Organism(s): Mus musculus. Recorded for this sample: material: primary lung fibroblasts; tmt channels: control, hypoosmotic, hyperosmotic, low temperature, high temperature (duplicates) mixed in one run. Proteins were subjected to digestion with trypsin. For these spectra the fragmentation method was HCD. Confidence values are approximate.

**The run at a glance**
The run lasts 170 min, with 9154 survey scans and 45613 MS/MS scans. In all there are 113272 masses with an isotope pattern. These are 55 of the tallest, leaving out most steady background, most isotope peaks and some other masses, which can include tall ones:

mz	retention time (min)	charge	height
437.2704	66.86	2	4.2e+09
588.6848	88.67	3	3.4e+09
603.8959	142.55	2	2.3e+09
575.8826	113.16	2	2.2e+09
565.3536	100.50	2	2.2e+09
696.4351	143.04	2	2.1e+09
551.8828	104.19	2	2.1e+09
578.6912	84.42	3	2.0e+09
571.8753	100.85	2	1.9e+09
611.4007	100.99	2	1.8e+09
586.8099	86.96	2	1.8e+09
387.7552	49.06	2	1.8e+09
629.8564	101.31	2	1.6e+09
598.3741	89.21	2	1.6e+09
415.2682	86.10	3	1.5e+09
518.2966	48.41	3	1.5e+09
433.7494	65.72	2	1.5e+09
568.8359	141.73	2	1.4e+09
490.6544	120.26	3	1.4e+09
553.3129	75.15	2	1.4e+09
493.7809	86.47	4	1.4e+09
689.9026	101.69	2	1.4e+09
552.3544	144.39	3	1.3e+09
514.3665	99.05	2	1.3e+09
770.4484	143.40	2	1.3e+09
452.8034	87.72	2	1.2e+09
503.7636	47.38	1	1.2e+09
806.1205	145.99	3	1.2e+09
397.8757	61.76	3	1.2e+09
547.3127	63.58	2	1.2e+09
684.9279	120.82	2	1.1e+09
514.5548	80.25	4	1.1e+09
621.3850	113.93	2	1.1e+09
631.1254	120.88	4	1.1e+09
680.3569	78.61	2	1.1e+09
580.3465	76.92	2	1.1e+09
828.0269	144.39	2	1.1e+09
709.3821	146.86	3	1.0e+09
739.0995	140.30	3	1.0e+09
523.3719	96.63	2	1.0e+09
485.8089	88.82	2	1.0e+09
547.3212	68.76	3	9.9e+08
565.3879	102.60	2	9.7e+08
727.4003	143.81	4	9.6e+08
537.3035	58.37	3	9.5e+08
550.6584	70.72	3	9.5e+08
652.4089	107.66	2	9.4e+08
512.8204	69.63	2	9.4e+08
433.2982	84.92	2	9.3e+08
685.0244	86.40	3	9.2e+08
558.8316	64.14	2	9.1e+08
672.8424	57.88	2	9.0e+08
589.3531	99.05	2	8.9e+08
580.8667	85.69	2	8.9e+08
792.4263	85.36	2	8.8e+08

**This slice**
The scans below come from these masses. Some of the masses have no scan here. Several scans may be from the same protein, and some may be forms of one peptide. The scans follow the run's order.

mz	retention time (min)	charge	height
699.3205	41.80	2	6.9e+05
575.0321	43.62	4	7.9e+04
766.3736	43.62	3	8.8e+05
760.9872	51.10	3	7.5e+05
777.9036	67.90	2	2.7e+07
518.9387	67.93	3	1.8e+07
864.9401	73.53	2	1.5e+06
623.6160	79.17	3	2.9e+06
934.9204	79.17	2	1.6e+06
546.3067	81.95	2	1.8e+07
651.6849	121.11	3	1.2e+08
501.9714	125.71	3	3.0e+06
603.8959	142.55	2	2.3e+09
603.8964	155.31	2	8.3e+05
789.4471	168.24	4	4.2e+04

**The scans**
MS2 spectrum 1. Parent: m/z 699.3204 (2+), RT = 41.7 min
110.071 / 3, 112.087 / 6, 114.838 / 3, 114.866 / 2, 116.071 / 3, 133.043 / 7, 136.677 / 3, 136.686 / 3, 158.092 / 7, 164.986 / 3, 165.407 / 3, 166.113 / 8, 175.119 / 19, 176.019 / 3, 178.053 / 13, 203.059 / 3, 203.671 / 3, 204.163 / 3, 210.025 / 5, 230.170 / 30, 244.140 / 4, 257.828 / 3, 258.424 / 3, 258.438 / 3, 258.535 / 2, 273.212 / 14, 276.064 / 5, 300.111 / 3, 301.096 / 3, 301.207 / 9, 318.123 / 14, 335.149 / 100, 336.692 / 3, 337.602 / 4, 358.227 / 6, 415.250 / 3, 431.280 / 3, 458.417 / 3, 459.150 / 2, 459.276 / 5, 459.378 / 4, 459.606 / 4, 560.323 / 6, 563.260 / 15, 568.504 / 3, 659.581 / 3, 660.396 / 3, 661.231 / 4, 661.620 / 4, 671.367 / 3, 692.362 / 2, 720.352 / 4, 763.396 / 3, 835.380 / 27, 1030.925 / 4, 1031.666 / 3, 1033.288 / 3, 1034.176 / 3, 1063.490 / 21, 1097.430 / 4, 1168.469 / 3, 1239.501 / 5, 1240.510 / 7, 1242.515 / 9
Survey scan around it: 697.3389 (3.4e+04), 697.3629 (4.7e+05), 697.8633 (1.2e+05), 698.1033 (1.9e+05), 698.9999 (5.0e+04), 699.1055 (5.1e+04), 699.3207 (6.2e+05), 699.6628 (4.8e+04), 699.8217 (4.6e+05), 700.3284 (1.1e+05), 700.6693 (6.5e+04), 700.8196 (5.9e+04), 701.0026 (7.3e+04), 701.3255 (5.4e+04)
Likeliest peptide: [TMT6plex]-AGTTC[Carbamidomethyl]DLDC[Carbamidomethyl]R, confident
Source protein: Multiple epidermal growth factor-like domains protein 6 (Megf6, Q80V70)
Peak assignments:
110.071 / 3 = none, 112.087 / 6 = imm R-NH3, 114.838 / 3 = none, 114.866 / 2 = none, 116.071 / 3 = none, 133.043 / 7 = imm C(cam), 136.677 / 3 = none, 136.686 / 3 = none, 158.092 / 7 = y1-NH3, 164.986 / 3 = none, 165.407 / 3 = none, 166.113 / 8 = none, 175.119 / 19 = y1, 176.019 / 3 = none, 178.053 / 13 = none, 203.059 / 3 = none, 203.671 / 3 = none, 204.163 / 3 = none, 210.025 / 5 = none, 230.170 / 30 = intact tag, 244.140 / 4 = none, 257.828 / 3 = none, 258.424 / 3 = none, 258.438 / 3 = none, 258.535 / 2 = none, 273.212 / 14 = a1, 276.064 / 5 = int. C[Carbamidomethyl]D, 300.111 / 3 = none, 301.096 / 3 = none, 301.207 / 9 = b1, 318.123 / 14 = y2-NH3, 335.149 / 100 = y2, 336.692 / 3 = none, 337.602 / 4 = none, 358.227 / 6 = b2, 415.250 / 3 = none, 431.280 / 3 = a3, 458.417 / 3 = none, 459.150 / 2 = none, 459.276 / 5 = b3, 459.378 / 4 = none, 459.606 / 4 = none, 560.323 / 6 = b4, 563.260 / 15 = y4, 568.504 / 3 = none, 659.581 / 3 = none, 660.396 / 3 = none, 661.231 / 4 = none, 661.620 / 4 = none, 671.367 / 3 = none, 692.362 / 2 = a5, 720.352 / 4 = b5, 763.396 / 3 = none, 835.380 / 27 = b6, 1030.925 / 4 = none, 1031.666 / 3 = none, 1033.288 / 3 = none, 1034.176 / 3 = none, 1063.490 / 21 = b8, 1097.430 / 4 = y9, 1168.469 / 3 = none, 1239.501 / 5 = none, 1240.510 / 7 = none, 1242.515 / 9 = none

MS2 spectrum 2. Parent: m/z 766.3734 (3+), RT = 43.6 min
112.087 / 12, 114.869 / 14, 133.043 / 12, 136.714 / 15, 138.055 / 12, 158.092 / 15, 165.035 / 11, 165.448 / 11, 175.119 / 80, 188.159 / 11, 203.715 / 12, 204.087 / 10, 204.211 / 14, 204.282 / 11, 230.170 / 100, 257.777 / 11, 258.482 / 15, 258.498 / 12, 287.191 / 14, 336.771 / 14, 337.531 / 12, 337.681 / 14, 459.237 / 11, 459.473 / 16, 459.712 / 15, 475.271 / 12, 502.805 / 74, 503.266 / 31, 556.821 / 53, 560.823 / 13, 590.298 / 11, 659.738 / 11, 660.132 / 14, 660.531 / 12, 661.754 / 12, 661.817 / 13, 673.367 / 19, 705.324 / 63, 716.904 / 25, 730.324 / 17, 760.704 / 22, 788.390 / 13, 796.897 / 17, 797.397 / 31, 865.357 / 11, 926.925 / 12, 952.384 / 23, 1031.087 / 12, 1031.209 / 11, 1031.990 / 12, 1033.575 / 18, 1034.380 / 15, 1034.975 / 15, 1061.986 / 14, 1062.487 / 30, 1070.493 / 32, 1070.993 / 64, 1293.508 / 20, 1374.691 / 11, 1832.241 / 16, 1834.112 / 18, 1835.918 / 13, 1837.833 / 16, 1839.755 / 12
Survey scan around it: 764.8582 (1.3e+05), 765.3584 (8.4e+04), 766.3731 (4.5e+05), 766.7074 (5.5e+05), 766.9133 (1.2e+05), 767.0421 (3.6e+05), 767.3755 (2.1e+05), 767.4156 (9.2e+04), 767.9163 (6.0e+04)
Likeliest peptide: [TMT6plex]-GSESDC[Carbamidomethyl]SPEDK[TMT6plex]NSVTAR, confident
Source protein: G patch domain-containing protein 8 (Gpatch8, A2A6A1)
Peak assignments:
112.087 / 12 = imm R-NH3, 114.869 / 14 = none, 133.043 / 12 = imm C(cam), 136.714 / 15 = none, 138.055 / 12 = none, 158.092 / 15 = y1-NH3, 165.035 / 11 = none, 165.448 / 11 = none, 175.119 / 80 = y1, 188.159 / 11 = none, 203.715 / 12 = none, 204.087 / 10 = none, 204.211 / 14 = none, 204.282 / 11 = none, 230.170 / 100 = intact tag, 257.777 / 11 = none, 258.482 / 15 = none, 258.498 / 12 = none, 287.191 / 14 = b1, 336.771 / 14 = none, 337.531 / 12 = none, 337.681 / 14 = none, 459.237 / 11 = none, 459.473 / 16 = none, 459.712 / 15 = none, 475.271 / 12 = a3, 502.805 / 74 = y7++, 503.266 / 31 = b3, 556.821 / 53 = none, 560.823 / 13 = none, 590.298 / 11 = b4, 659.738 / 11 = none, 660.132 / 14 = none, 660.531 / 12 = none, 661.754 / 12 = none, 661.817 / 13 = none, 673.367 / 19 = y10++, 705.324 / 63 = b5, 716.904 / 25 = none, 730.324 / 17 = none, 760.704 / 22 = prec-NH3+++, 788.390 / 13 = y12-NH3++, 796.897 / 17 = y12++, 797.397 / 31 = y12++ iso1, 865.357 / 11 = b6, 926.925 / 12 = none, 952.384 / 23 = b7, 1031.087 / 12 = none, 1031.209 / 11 = none, 1031.990 / 12 = none, 1033.575 / 18 = none, 1034.380 / 15 = none, 1034.975 / 15 = none, 1061.986 / 14 = none, 1062.487 / 30 = none, 1070.493 / 32 = none, 1070.993 / 64 = none, 1293.508 / 20 = b10, 1374.691 / 11 = none, 1832.241 / 16 = none, 1834.112 / 18 = none, 1835.918 / 13 = none, 1837.833 / 16 = none, 1839.755 / 12 = none

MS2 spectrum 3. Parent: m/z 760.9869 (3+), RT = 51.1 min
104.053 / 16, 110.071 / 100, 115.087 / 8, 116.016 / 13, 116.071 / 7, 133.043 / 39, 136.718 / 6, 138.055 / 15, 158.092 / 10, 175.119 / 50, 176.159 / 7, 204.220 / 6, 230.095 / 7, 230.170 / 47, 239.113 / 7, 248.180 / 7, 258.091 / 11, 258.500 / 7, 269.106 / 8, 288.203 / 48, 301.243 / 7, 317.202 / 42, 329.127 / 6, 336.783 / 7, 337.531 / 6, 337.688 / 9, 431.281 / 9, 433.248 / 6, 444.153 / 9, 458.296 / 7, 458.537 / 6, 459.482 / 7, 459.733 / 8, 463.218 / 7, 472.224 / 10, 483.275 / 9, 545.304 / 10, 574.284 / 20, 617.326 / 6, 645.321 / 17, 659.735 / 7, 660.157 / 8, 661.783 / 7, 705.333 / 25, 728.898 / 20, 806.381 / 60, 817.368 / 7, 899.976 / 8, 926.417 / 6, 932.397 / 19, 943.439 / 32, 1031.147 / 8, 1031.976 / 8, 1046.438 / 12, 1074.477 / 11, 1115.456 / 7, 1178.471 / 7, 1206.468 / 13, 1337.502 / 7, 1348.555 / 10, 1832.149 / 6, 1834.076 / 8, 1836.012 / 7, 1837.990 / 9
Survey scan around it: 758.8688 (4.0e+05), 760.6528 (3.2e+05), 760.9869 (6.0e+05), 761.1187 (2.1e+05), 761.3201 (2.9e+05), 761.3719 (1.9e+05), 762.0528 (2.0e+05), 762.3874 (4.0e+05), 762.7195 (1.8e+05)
Likeliest peptide: [TMT6plex]-SPC[Carbamidomethyl]ADGN[Deamidated]GGC[Carbamidomethyl]MHTC[Carbamidomethyl]QELR picked at isotope +1, fairly confident
Source protein: Multiple epidermal growth factor-like domains protein 6 (Megf6, Q80V70)
Peak assignments:
104.053 / 16 = imm M, 110.071 / 100 = imm H, 115.087 / 8 = none, 116.016 / 13 = none, 116.071 / 7 = none, 133.043 / 39 = imm C(cam), 136.718 / 6 = none, 138.055 / 15 = none, 158.092 / 10 = y1-NH3, 175.119 / 50 = y1, 176.159 / 7 = none, 204.220 / 6 = none, 230.095 / 7 = int. PC[Carbamidomethyl]-CO, 230.170 / 47 = intact tag, 239.113 / 7 = int. HT, 248.180 / 7 = none, 258.091 / 11 = int. PC[Carbamidomethyl], 258.500 / 7 = none, 269.106 / 8 = int. MH, 288.203 / 48 = y2, 301.243 / 7 = none, 317.202 / 42 = b1, 329.127 / 6 = int. PC[Carbamidomethyl]A, 336.783 / 7 = none, 337.531 / 6 = none, 337.688 / 9 = none, 431.281 / 9 = none, 433.248 / 6 = none, 444.153 / 9 = int. PC[Carbamidomethyl]AD, 458.296 / 7 = none, 458.537 / 6 = none, 459.482 / 7 = none, 459.733 / 8 = none, 463.218 / 7 = y7-H2O++, 472.224 / 10 = y7++, 483.275 / 9 = none, 545.304 / 10 = y4, 574.284 / 20 = b3, 617.326 / 6 = a4, 645.321 / 17 = b4, 659.735 / 7 = none, 660.157 / 8 = none, 661.783 / 7 = none, 705.333 / 25 = y5, 728.898 / 20 = none, 806.381 / 60 = y6, 817.368 / 7 = b6, 899.976 / 8 = none, 926.417 / 6 = y7-NH3, 932.397 / 19 = b7, 943.439 / 32 = y7, 1031.147 / 8 = none, 1031.976 / 8 = none, 1046.438 / 12 = b9, 1074.477 / 11 = y8, 1115.456 / 7 = none, 1178.471 / 7 = a10, 1206.468 / 13 = b10, 1337.502 / 7 = b11, 1348.555 / 10 = y11, 1832.149 / 6 = none, 1834.076 / 8 = none, 1836.012 / 7 = none, 1837.990 / 9 = none

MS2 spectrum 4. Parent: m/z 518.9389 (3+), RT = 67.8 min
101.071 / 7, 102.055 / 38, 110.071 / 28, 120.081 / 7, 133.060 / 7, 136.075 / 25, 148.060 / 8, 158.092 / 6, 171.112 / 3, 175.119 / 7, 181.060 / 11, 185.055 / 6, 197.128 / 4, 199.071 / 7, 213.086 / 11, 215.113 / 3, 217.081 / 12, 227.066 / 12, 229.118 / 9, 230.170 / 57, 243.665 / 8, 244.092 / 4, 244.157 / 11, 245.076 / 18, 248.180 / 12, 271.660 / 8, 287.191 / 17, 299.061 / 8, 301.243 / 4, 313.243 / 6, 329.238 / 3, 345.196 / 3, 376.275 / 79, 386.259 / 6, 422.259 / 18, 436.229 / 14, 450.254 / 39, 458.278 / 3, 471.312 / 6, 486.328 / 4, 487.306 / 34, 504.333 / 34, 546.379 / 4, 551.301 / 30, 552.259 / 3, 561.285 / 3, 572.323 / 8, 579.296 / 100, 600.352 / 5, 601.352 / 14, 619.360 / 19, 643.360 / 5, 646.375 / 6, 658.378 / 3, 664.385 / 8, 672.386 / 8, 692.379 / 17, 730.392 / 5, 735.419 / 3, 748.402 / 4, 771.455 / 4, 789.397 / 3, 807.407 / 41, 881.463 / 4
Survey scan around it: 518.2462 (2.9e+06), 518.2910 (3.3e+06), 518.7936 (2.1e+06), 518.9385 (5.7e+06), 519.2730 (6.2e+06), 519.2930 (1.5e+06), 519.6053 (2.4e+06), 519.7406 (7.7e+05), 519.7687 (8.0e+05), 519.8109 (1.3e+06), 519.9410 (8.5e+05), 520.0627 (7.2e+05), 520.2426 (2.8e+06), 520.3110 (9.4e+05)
Likeliest peptide: [TMT6plex]-GYELDEDQK[TMT6plex], confident
Source protein: Multiple epidermal growth factor-like domains protein 6 (Megf6, Q80V70)
Peak assignments:
101.071 / 7 = imm Q, 102.055 / 38 = imm E, 110.071 / 28 = none, 120.081 / 7 = none, 133.060 / 7 = none, 136.075 / 25 = imm Y, 148.060 / 8 = none, 158.092 / 6 = none, 171.112 / 3 = none, 175.119 / 7 = none, 181.060 / 11 = none, 185.055 / 6 = none, 197.128 / 4 = none, 199.071 / 7 = none, 213.086 / 11 = none, 215.113 / 3 = none, 217.081 / 12 = int. DE-CO, 227.066 / 12 = int. DE-H2O, 229.118 / 9 = int. LD, 230.170 / 57 = intact tag, 243.665 / 8 = none, 244.092 / 4 = int. DQ, 244.157 / 11 = y2-NH3++, 245.076 / 18 = int. DE, 248.180 / 12 = none, 271.660 / 8 = none, 287.191 / 17 = b1, 299.061 / 8 = none, 301.243 / 4 = none, 313.243 / 6 = none, 329.238 / 3 = none, 345.196 / 3 = none, 376.275 / 79 = y1, 386.259 / 6 = none, 422.259 / 18 = a2, 436.229 / 14 = none, 450.254 / 39 = b2, 458.278 / 3 = none, 471.312 / 6 = none, 486.328 / 4 = none, 487.306 / 34 = y2-NH3, 504.333 / 34 = y2, 546.379 / 4 = none, 551.301 / 30 = a3, 552.259 / 3 = none, 561.285 / 3 = b3-H2O, 572.323 / 8 = none, 579.296 / 100 = b3, 600.352 / 5 = none, 601.352 / 14 = y3-H2O, 619.360 / 19 = y3, 643.360 / 5 = none, 646.375 / 6 = none, 658.378 / 3 = none, 664.385 / 8 = a4, 672.386 / 8 = none, 692.379 / 17 = b4, 730.392 / 5 = y4-H2O, 735.419 / 3 = none, 748.402 / 4 = y4, 771.455 / 4 = none, 789.397 / 3 = b5-H2O, 807.407 / 41 = b5, 881.463 / 4 = none

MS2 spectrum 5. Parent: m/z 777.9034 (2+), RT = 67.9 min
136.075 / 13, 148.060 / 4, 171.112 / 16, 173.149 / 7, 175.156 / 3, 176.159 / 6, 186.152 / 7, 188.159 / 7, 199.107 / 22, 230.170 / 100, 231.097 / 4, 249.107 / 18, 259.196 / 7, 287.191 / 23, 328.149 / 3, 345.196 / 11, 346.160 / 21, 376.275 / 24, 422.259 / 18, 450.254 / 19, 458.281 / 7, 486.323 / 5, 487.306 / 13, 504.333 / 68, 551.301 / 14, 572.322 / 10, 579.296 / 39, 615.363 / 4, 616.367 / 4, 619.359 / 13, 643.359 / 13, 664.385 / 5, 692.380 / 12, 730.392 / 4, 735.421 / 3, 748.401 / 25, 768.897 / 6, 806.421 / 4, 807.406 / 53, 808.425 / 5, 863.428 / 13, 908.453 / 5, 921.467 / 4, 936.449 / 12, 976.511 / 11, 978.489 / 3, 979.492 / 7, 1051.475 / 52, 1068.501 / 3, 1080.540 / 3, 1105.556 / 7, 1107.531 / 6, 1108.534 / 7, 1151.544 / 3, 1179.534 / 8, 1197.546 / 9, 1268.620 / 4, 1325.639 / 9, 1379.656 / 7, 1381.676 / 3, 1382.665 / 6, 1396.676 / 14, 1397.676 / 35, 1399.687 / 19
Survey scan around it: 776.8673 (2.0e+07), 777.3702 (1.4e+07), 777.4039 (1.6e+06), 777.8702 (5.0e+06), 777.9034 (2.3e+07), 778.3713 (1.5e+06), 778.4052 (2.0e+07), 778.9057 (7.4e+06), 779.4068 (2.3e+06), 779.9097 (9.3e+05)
Same neutral mass as scan 4, at another charge and at about the same time. Shared peaks include scan 4's b2, b3, b4, b5, y1, y2, y3 and y4.
Likeliest peptide: [TMT6plex]-GYELDEDQK[TMT6plex], confident
Source protein: Multiple epidermal growth factor-like domains protein 6 (Megf6, Q80V70)
Peak assignments:
136.075 / 13 = imm Y, 148.060 / 4 = none, 171.112 / 16 = none, 173.149 / 7 = none, 175.156 / 3 = none, 176.159 / 6 = none, 186.152 / 7 = none, 188.159 / 7 = none, 199.107 / 22 = none, 230.170 / 100 = intact tag, 231.097 / 4 = none, 249.107 / 18 = none, 259.196 / 7 = a1, 287.191 / 23 = b1, 328.149 / 3 = none, 345.196 / 11 = none, 346.160 / 21 = none, 376.275 / 24 = y1, 422.259 / 18 = a2, 450.254 / 19 = b2, 458.281 / 7 = none, 486.323 / 5 = y2-H2O, 487.306 / 13 = y2-NH3, 504.333 / 68 = y2, 551.301 / 14 = a3, 572.322 / 10 = none, 579.296 / 39 = b3, 615.363 / 4 = none, 616.367 / 4 = none, 619.359 / 13 = y3, 643.359 / 13 = none, 664.385 / 5 = a4, 692.380 / 12 = b4, 730.392 / 4 = y4-H2O, 735.421 / 3 = none, 748.401 / 25 = y4, 768.897 / 6 = prec-H2O++, 806.421 / 4 = none, 807.406 / 53 = b5, 808.425 / 5 = none, 863.428 / 13 = y5, 908.453 / 5 = a6, 921.467 / 4 = none, 936.449 / 12 = b6, 976.511 / 11 = y6, 978.489 / 3 = none, 979.492 / 7 = none, 1051.475 / 52 = b7, 1068.501 / 3 = none, 1080.540 / 3 = none, 1105.556 / 7 = y7, 1107.531 / 6 = none, 1108.534 / 7 = none, 1151.544 / 3 = a8, 1179.534 / 8 = b8, 1197.546 / 9 = none, 1268.620 / 4 = y8, 1325.639 / 9 = none, 1379.656 / 7 = none, 1381.676 / 3 = none, 1382.665 / 6 = none, 1396.676 / 14 = none, 1397.676 / 35 = none, 1399.687 / 19 = none

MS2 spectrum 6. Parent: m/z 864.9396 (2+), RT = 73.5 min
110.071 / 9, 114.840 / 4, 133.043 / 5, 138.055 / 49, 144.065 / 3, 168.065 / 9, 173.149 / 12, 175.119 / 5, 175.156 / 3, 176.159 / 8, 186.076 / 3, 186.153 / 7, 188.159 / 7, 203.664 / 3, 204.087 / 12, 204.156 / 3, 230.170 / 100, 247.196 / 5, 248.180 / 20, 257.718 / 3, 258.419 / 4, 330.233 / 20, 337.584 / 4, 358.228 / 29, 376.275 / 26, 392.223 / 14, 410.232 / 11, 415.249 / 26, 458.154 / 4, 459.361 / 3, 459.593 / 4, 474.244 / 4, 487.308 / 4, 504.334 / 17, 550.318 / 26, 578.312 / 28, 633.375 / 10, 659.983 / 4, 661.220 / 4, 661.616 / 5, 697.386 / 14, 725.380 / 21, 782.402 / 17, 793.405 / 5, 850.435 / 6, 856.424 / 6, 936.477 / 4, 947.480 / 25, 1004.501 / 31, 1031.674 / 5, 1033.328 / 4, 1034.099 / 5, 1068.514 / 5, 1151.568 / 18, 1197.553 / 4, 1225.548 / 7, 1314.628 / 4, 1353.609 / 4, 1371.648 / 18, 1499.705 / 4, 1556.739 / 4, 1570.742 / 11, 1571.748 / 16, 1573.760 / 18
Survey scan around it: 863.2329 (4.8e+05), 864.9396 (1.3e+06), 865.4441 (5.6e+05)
Likeliest peptide: [TMT6plex]-QGYFGPGC[Carbamidomethyl]EQK[TMT6plex], confident
Source protein: Multiple epidermal growth factor-like domains protein 6 (Megf6, Q80V70)
Peak assignments:
110.071 / 9 = none, 114.840 / 4 = none, 133.043 / 5 = imm C(cam), 138.055 / 49 = none, 144.065 / 3 = none, 168.065 / 9 = none, 173.149 / 12 = none, 175.119 / 5 = none, 175.156 / 3 = none, 176.159 / 8 = none, 186.076 / 3 = none, 186.153 / 7 = none, 188.159 / 7 = none, 203.664 / 3 = none, 204.087 / 12 = none, 204.156 / 3 = none, 230.170 / 100 = intact tag, 247.196 / 5 = none, 248.180 / 20 = none, 257.718 / 3 = none, 258.419 / 4 = none, 330.233 / 20 = a1, 337.584 / 4 = none, 358.228 / 29 = b1, 376.275 / 26 = y1, 392.223 / 14 = none, 410.232 / 11 = none, 415.249 / 26 = b2, 458.154 / 4 = none, 459.361 / 3 = none, 459.593 / 4 = none, 474.244 / 4 = y6++, 487.308 / 4 = y2-NH3, 504.334 / 17 = y2, 550.318 / 26 = a3, 578.312 / 28 = b3, 633.375 / 10 = y3, 659.983 / 4 = none, 661.220 / 4 = none, 661.616 / 5 = none, 697.386 / 14 = a4, 725.380 / 21 = b4, 782.402 / 17 = b5, 793.405 / 5 = y4, 850.435 / 6 = y5, 856.424 / 6 = prec-NH3++, 936.477 / 4 = b7, 947.480 / 25 = y6, 1004.501 / 31 = y7, 1031.674 / 5 = none, 1033.328 / 4 = none, 1034.099 / 5 = none, 1068.514 / 5 = none, 1151.568 / 18 = y8, 1197.553 / 4 = a9, 1225.548 / 7 = b9, 1314.628 / 4 = y9, 1353.609 / 4 = b10, 1371.648 / 18 = y10, 1499.705 / 4 = none, 1556.739 / 4 = none, 1570.742 / 11 = none, 1571.748 / 16 = none, 1573.760 / 18 = none

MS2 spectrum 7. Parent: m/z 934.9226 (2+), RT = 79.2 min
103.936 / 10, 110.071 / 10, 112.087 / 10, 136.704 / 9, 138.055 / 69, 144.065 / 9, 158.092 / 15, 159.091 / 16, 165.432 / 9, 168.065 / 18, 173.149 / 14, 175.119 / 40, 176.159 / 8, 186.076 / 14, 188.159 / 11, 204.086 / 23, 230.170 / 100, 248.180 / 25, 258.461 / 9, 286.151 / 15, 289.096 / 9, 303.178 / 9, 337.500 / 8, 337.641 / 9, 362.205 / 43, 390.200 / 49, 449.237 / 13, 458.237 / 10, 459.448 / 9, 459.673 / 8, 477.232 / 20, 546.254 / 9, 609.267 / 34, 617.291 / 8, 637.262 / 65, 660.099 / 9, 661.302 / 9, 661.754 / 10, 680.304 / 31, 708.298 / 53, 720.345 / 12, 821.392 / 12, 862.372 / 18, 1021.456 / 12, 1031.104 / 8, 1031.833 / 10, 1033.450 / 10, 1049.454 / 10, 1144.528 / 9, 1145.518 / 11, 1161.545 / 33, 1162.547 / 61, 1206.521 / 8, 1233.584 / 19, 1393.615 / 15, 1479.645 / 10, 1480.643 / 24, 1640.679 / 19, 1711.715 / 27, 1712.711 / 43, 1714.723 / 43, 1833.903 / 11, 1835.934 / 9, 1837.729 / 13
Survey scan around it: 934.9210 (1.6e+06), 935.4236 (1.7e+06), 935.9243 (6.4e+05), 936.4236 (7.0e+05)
Likeliest peptide: [TMT6plex]-C[Carbamidomethyl]SC[Carbamidomethyl]APGWTGLSC[Carbamidomethyl]QR, confident
Source protein: Multiple epidermal growth factor-like domains protein 6 (Megf6, Q80V70)
Peak assignments:
103.936 / 10 = none, 110.071 / 10 = none, 112.087 / 10 = imm R-NH3, 136.704 / 9 = none, 138.055 / 69 = none, 144.065 / 9 = none, 158.092 / 15 = y1-NH3, 159.091 / 16 = imm W, 165.432 / 9 = none, 168.065 / 18 = none, 173.149 / 14 = none, 175.119 / 40 = y1, 176.159 / 8 = none, 186.076 / 14 = none, 188.159 / 11 = none, 204.086 / 23 = none, 230.170 / 100 = intact tag, 248.180 / 25 = none, 258.461 / 9 = none, 286.151 / 15 = y2-NH3, 289.096 / 9 = none, 303.178 / 9 = y2, 337.500 / 8 = none, 337.641 / 9 = none, 362.205 / 43 = a1, 390.200 / 49 = b1, 449.237 / 13 = a2, 458.237 / 10 = int. WTGL, 459.448 / 9 = none, 459.673 / 8 = none, 477.232 / 20 = b2, 546.254 / 9 = none, 609.267 / 34 = a3, 617.291 / 8 = none, 637.262 / 65 = b3, 660.099 / 9 = none, 661.302 / 9 = none, 661.754 / 10 = none, 680.304 / 31 = a4, 708.298 / 53 = b4, 720.345 / 12 = y6, 821.392 / 12 = y7, 862.372 / 18 = b6, 1021.456 / 12 = none, 1031.104 / 8 = none, 1031.833 / 10 = none, 1033.450 / 10 = none, 1049.454 / 10 = none, 1144.528 / 9 = y10-NH3, 1145.518 / 11 = none, 1161.545 / 33 = y10, 1162.547 / 61 = none, 1206.521 / 8 = b9, 1233.584 / 19 = none, 1393.615 / 15 = none, 1479.645 / 10 = y13, 1480.643 / 24 = none, 1640.679 / 19 = none, 1711.715 / 27 = none, 1712.711 / 43 = none, 1714.723 / 43 = none, 1833.903 / 11 = none, 1835.934 / 9 = none, 1837.729 / 13 = none

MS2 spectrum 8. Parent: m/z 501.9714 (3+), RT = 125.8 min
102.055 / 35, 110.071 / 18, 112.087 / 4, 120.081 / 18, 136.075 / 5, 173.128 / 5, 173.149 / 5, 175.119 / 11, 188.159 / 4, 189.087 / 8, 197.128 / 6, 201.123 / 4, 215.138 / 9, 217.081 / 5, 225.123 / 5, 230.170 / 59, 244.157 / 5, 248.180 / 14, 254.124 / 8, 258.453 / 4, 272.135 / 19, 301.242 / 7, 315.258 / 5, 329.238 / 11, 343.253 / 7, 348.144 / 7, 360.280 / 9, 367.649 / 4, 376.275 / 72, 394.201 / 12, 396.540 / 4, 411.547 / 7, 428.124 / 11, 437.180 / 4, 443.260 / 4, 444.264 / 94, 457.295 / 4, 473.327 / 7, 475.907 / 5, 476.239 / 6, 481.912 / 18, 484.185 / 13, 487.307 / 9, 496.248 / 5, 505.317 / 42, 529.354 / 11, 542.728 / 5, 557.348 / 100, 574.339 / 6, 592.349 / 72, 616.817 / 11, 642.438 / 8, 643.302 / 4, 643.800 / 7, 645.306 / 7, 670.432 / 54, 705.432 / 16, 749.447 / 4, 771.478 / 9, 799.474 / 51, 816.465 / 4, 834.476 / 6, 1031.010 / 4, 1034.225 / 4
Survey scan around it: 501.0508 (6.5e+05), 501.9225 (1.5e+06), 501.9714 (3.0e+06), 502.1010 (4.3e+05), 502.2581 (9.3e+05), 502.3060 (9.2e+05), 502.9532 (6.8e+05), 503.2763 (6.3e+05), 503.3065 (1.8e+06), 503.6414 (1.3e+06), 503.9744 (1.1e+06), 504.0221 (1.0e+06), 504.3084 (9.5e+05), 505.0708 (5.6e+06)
Likeliest peptide: [TMT6plex]-VDLIELSEK[TMT6plex], confident
Source protein: Protein virilizer homolog (Virma, A2AIV2)
Peak assignments:
102.055 / 35 = imm E, 110.071 / 18 = none, 112.087 / 4 = none, 120.081 / 18 = none, 136.075 / 5 = none, 173.128 / 5 = int. LS-CO, 173.149 / 5 = none, 175.119 / 11 = none, 188.159 / 4 = none, 189.087 / 8 = int. SE-CO, 197.128 / 6 = none, 201.123 / 4 = int. LS, 215.138 / 9 = none, 217.081 / 5 = int. SE, 225.123 / 5 = none, 230.170 / 59 = intact tag, 244.157 / 5 = y2-H2O++, 248.180 / 14 = none, 254.124 / 8 = none, 258.453 / 4 = none, 272.135 / 19 = none, 301.242 / 7 = a1, 315.258 / 5 = none, 329.238 / 11 = b1, 343.253 / 7 = none, 348.144 / 7 = none, 360.280 / 9 = none, 367.649 / 4 = none, 376.275 / 72 = y1, 394.201 / 12 = none, 396.540 / 4 = none, 411.547 / 7 = none, 428.124 / 11 = none, 437.180 / 4 = none, 443.260 / 4 = none, 444.264 / 94 = b2, 457.295 / 4 = none, 473.327 / 7 = none, 475.907 / 5 = none, 476.239 / 6 = none, 481.912 / 18 = none, 484.185 / 13 = none, 487.307 / 9 = y2-H2O, 496.248 / 5 = none, 505.317 / 42 = y2, 529.354 / 11 = a3, 542.728 / 5 = none, 557.348 / 100 = b3, 574.339 / 6 = y3-H2O, 592.349 / 72 = y3, 616.817 / 11 = none, 642.438 / 8 = a4, 643.302 / 4 = none, 643.800 / 7 = none, 645.306 / 7 = none, 670.432 / 54 = b4, 705.432 / 16 = y4, 749.447 / 4 = none, 771.478 / 9 = a5, 799.474 / 51 = b5, 816.465 / 4 = y5-H2O, 834.476 / 6 = y5, 1031.010 / 4 = none, 1034.225 / 4 = none

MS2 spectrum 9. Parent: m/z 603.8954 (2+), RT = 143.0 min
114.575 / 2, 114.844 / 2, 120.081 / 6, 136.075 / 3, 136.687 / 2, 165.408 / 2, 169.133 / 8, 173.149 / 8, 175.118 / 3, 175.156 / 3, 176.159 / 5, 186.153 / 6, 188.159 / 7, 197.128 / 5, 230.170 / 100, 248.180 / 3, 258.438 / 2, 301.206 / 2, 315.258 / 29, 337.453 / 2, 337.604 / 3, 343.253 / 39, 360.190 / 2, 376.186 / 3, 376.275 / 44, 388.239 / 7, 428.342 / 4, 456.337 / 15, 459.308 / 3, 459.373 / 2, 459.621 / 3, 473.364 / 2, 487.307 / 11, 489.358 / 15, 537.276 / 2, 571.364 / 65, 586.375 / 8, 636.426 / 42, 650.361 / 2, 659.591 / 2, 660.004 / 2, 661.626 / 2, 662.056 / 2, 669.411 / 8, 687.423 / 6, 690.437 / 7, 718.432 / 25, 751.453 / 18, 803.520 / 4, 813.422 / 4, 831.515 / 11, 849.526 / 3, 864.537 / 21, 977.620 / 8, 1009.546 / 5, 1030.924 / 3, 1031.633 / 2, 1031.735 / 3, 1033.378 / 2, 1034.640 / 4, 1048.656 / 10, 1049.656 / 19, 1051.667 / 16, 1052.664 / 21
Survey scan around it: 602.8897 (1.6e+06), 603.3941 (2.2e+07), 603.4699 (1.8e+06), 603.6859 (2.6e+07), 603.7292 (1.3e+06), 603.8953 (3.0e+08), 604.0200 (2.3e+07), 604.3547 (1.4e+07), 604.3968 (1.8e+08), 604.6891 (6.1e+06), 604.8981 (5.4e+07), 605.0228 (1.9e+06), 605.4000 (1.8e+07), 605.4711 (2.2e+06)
Likeliest peptide: unidentified

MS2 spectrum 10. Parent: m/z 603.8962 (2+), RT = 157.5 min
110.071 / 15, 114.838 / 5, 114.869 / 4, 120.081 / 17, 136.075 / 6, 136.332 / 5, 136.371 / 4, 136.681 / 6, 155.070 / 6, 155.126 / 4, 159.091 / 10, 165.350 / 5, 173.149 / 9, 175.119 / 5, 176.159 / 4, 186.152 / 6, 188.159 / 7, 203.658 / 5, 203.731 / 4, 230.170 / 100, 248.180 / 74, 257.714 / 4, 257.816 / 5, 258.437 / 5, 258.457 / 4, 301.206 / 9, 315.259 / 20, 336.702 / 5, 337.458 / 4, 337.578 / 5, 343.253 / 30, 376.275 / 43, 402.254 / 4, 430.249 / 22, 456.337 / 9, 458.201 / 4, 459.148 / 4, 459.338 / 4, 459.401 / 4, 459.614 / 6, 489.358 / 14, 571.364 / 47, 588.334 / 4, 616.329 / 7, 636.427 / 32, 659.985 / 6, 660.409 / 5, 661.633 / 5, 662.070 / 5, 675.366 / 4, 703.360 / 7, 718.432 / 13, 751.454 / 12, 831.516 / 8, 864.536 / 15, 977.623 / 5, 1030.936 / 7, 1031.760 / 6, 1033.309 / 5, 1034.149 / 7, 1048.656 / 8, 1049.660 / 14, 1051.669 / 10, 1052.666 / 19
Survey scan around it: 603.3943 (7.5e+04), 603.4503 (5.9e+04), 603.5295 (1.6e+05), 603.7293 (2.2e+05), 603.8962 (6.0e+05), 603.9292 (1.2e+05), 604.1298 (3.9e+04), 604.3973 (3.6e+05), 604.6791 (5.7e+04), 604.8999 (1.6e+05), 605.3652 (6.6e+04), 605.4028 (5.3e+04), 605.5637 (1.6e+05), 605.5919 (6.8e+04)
Likeliest peptide: no reliable match

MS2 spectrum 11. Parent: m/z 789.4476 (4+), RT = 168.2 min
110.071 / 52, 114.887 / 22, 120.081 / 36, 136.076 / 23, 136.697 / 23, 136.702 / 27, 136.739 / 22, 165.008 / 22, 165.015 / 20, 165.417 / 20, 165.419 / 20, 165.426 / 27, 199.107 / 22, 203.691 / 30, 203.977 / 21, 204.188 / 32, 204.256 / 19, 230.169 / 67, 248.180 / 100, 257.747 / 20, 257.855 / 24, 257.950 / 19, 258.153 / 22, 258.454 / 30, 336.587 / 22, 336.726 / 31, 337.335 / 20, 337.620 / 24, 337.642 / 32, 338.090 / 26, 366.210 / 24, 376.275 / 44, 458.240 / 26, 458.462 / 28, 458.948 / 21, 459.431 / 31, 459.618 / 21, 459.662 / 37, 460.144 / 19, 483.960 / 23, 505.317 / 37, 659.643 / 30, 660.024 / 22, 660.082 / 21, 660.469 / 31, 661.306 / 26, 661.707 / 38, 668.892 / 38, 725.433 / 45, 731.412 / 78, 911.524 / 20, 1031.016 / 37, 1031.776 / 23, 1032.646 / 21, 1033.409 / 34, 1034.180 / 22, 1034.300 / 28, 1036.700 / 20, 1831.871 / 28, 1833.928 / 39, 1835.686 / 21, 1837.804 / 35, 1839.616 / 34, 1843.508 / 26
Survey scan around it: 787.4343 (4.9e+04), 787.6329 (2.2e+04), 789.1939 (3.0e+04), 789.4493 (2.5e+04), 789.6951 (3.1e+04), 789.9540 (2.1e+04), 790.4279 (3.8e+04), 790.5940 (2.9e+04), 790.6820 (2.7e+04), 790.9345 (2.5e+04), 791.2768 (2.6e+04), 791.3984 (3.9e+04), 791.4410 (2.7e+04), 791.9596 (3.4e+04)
Likeliest peptide: no reliable match

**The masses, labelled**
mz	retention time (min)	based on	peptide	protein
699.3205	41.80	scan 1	[TMT6plex]-AGTTC[Carbamidomethyl]DLDC[Carbamidomethyl]R	Megf6
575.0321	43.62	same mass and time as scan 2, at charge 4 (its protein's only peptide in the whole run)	[TMT6plex]-GSESDC[Carbamidomethyl]SPEDK[TMT6plex]NSVTAR	Gpatch8 (rests on one peptide)
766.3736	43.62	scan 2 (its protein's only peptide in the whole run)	[TMT6plex]-GSESDC[Carbamidomethyl]SPEDK[TMT6plex]NSVTAR	Gpatch8 (rests on one peptide)
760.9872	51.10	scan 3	[TMT6plex]-SPC[Carbamidomethyl]ADGN[Deamidated]GGC[Carbamidomethyl]MHTC[Carbamidomethyl]QELR picked at isotope +1	Megf6
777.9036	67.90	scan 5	[TMT6plex]-GYELDEDQK[TMT6plex]	Megf6
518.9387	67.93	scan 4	[TMT6plex]-GYELDEDQK[TMT6plex]	Megf6
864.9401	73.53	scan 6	[TMT6plex]-QGYFGPGC[Carbamidomethyl]EQK[TMT6plex]	Megf6
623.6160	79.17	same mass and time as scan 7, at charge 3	[TMT6plex]-C[Carbamidomethyl]SC[Carbamidomethyl]APGWTGLSC[Carbamidomethyl]QR	Megf6
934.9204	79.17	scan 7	[TMT6plex]-C[Carbamidomethyl]SC[Carbamidomethyl]APGWTGLSC[Carbamidomethyl]QR	Megf6
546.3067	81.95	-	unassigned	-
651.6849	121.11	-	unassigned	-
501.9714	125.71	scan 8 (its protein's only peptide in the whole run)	[TMT6plex]-VDLIELSEK[TMT6plex]	Virma (rests on one peptide)
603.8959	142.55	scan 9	unassigned	-
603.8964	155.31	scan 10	unassigned	-
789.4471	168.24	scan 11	unassigned	-

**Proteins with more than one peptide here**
- Scans 1, 3, 4, 5, 6 and 7: 5 peptides of Multiple epidermal growth factor-like domains protein 6 (Megf6, Q80V70). These scans cover residues 248-265, 362-370, 847-860, 908-918 and 1501-1510 of its 1572 residues.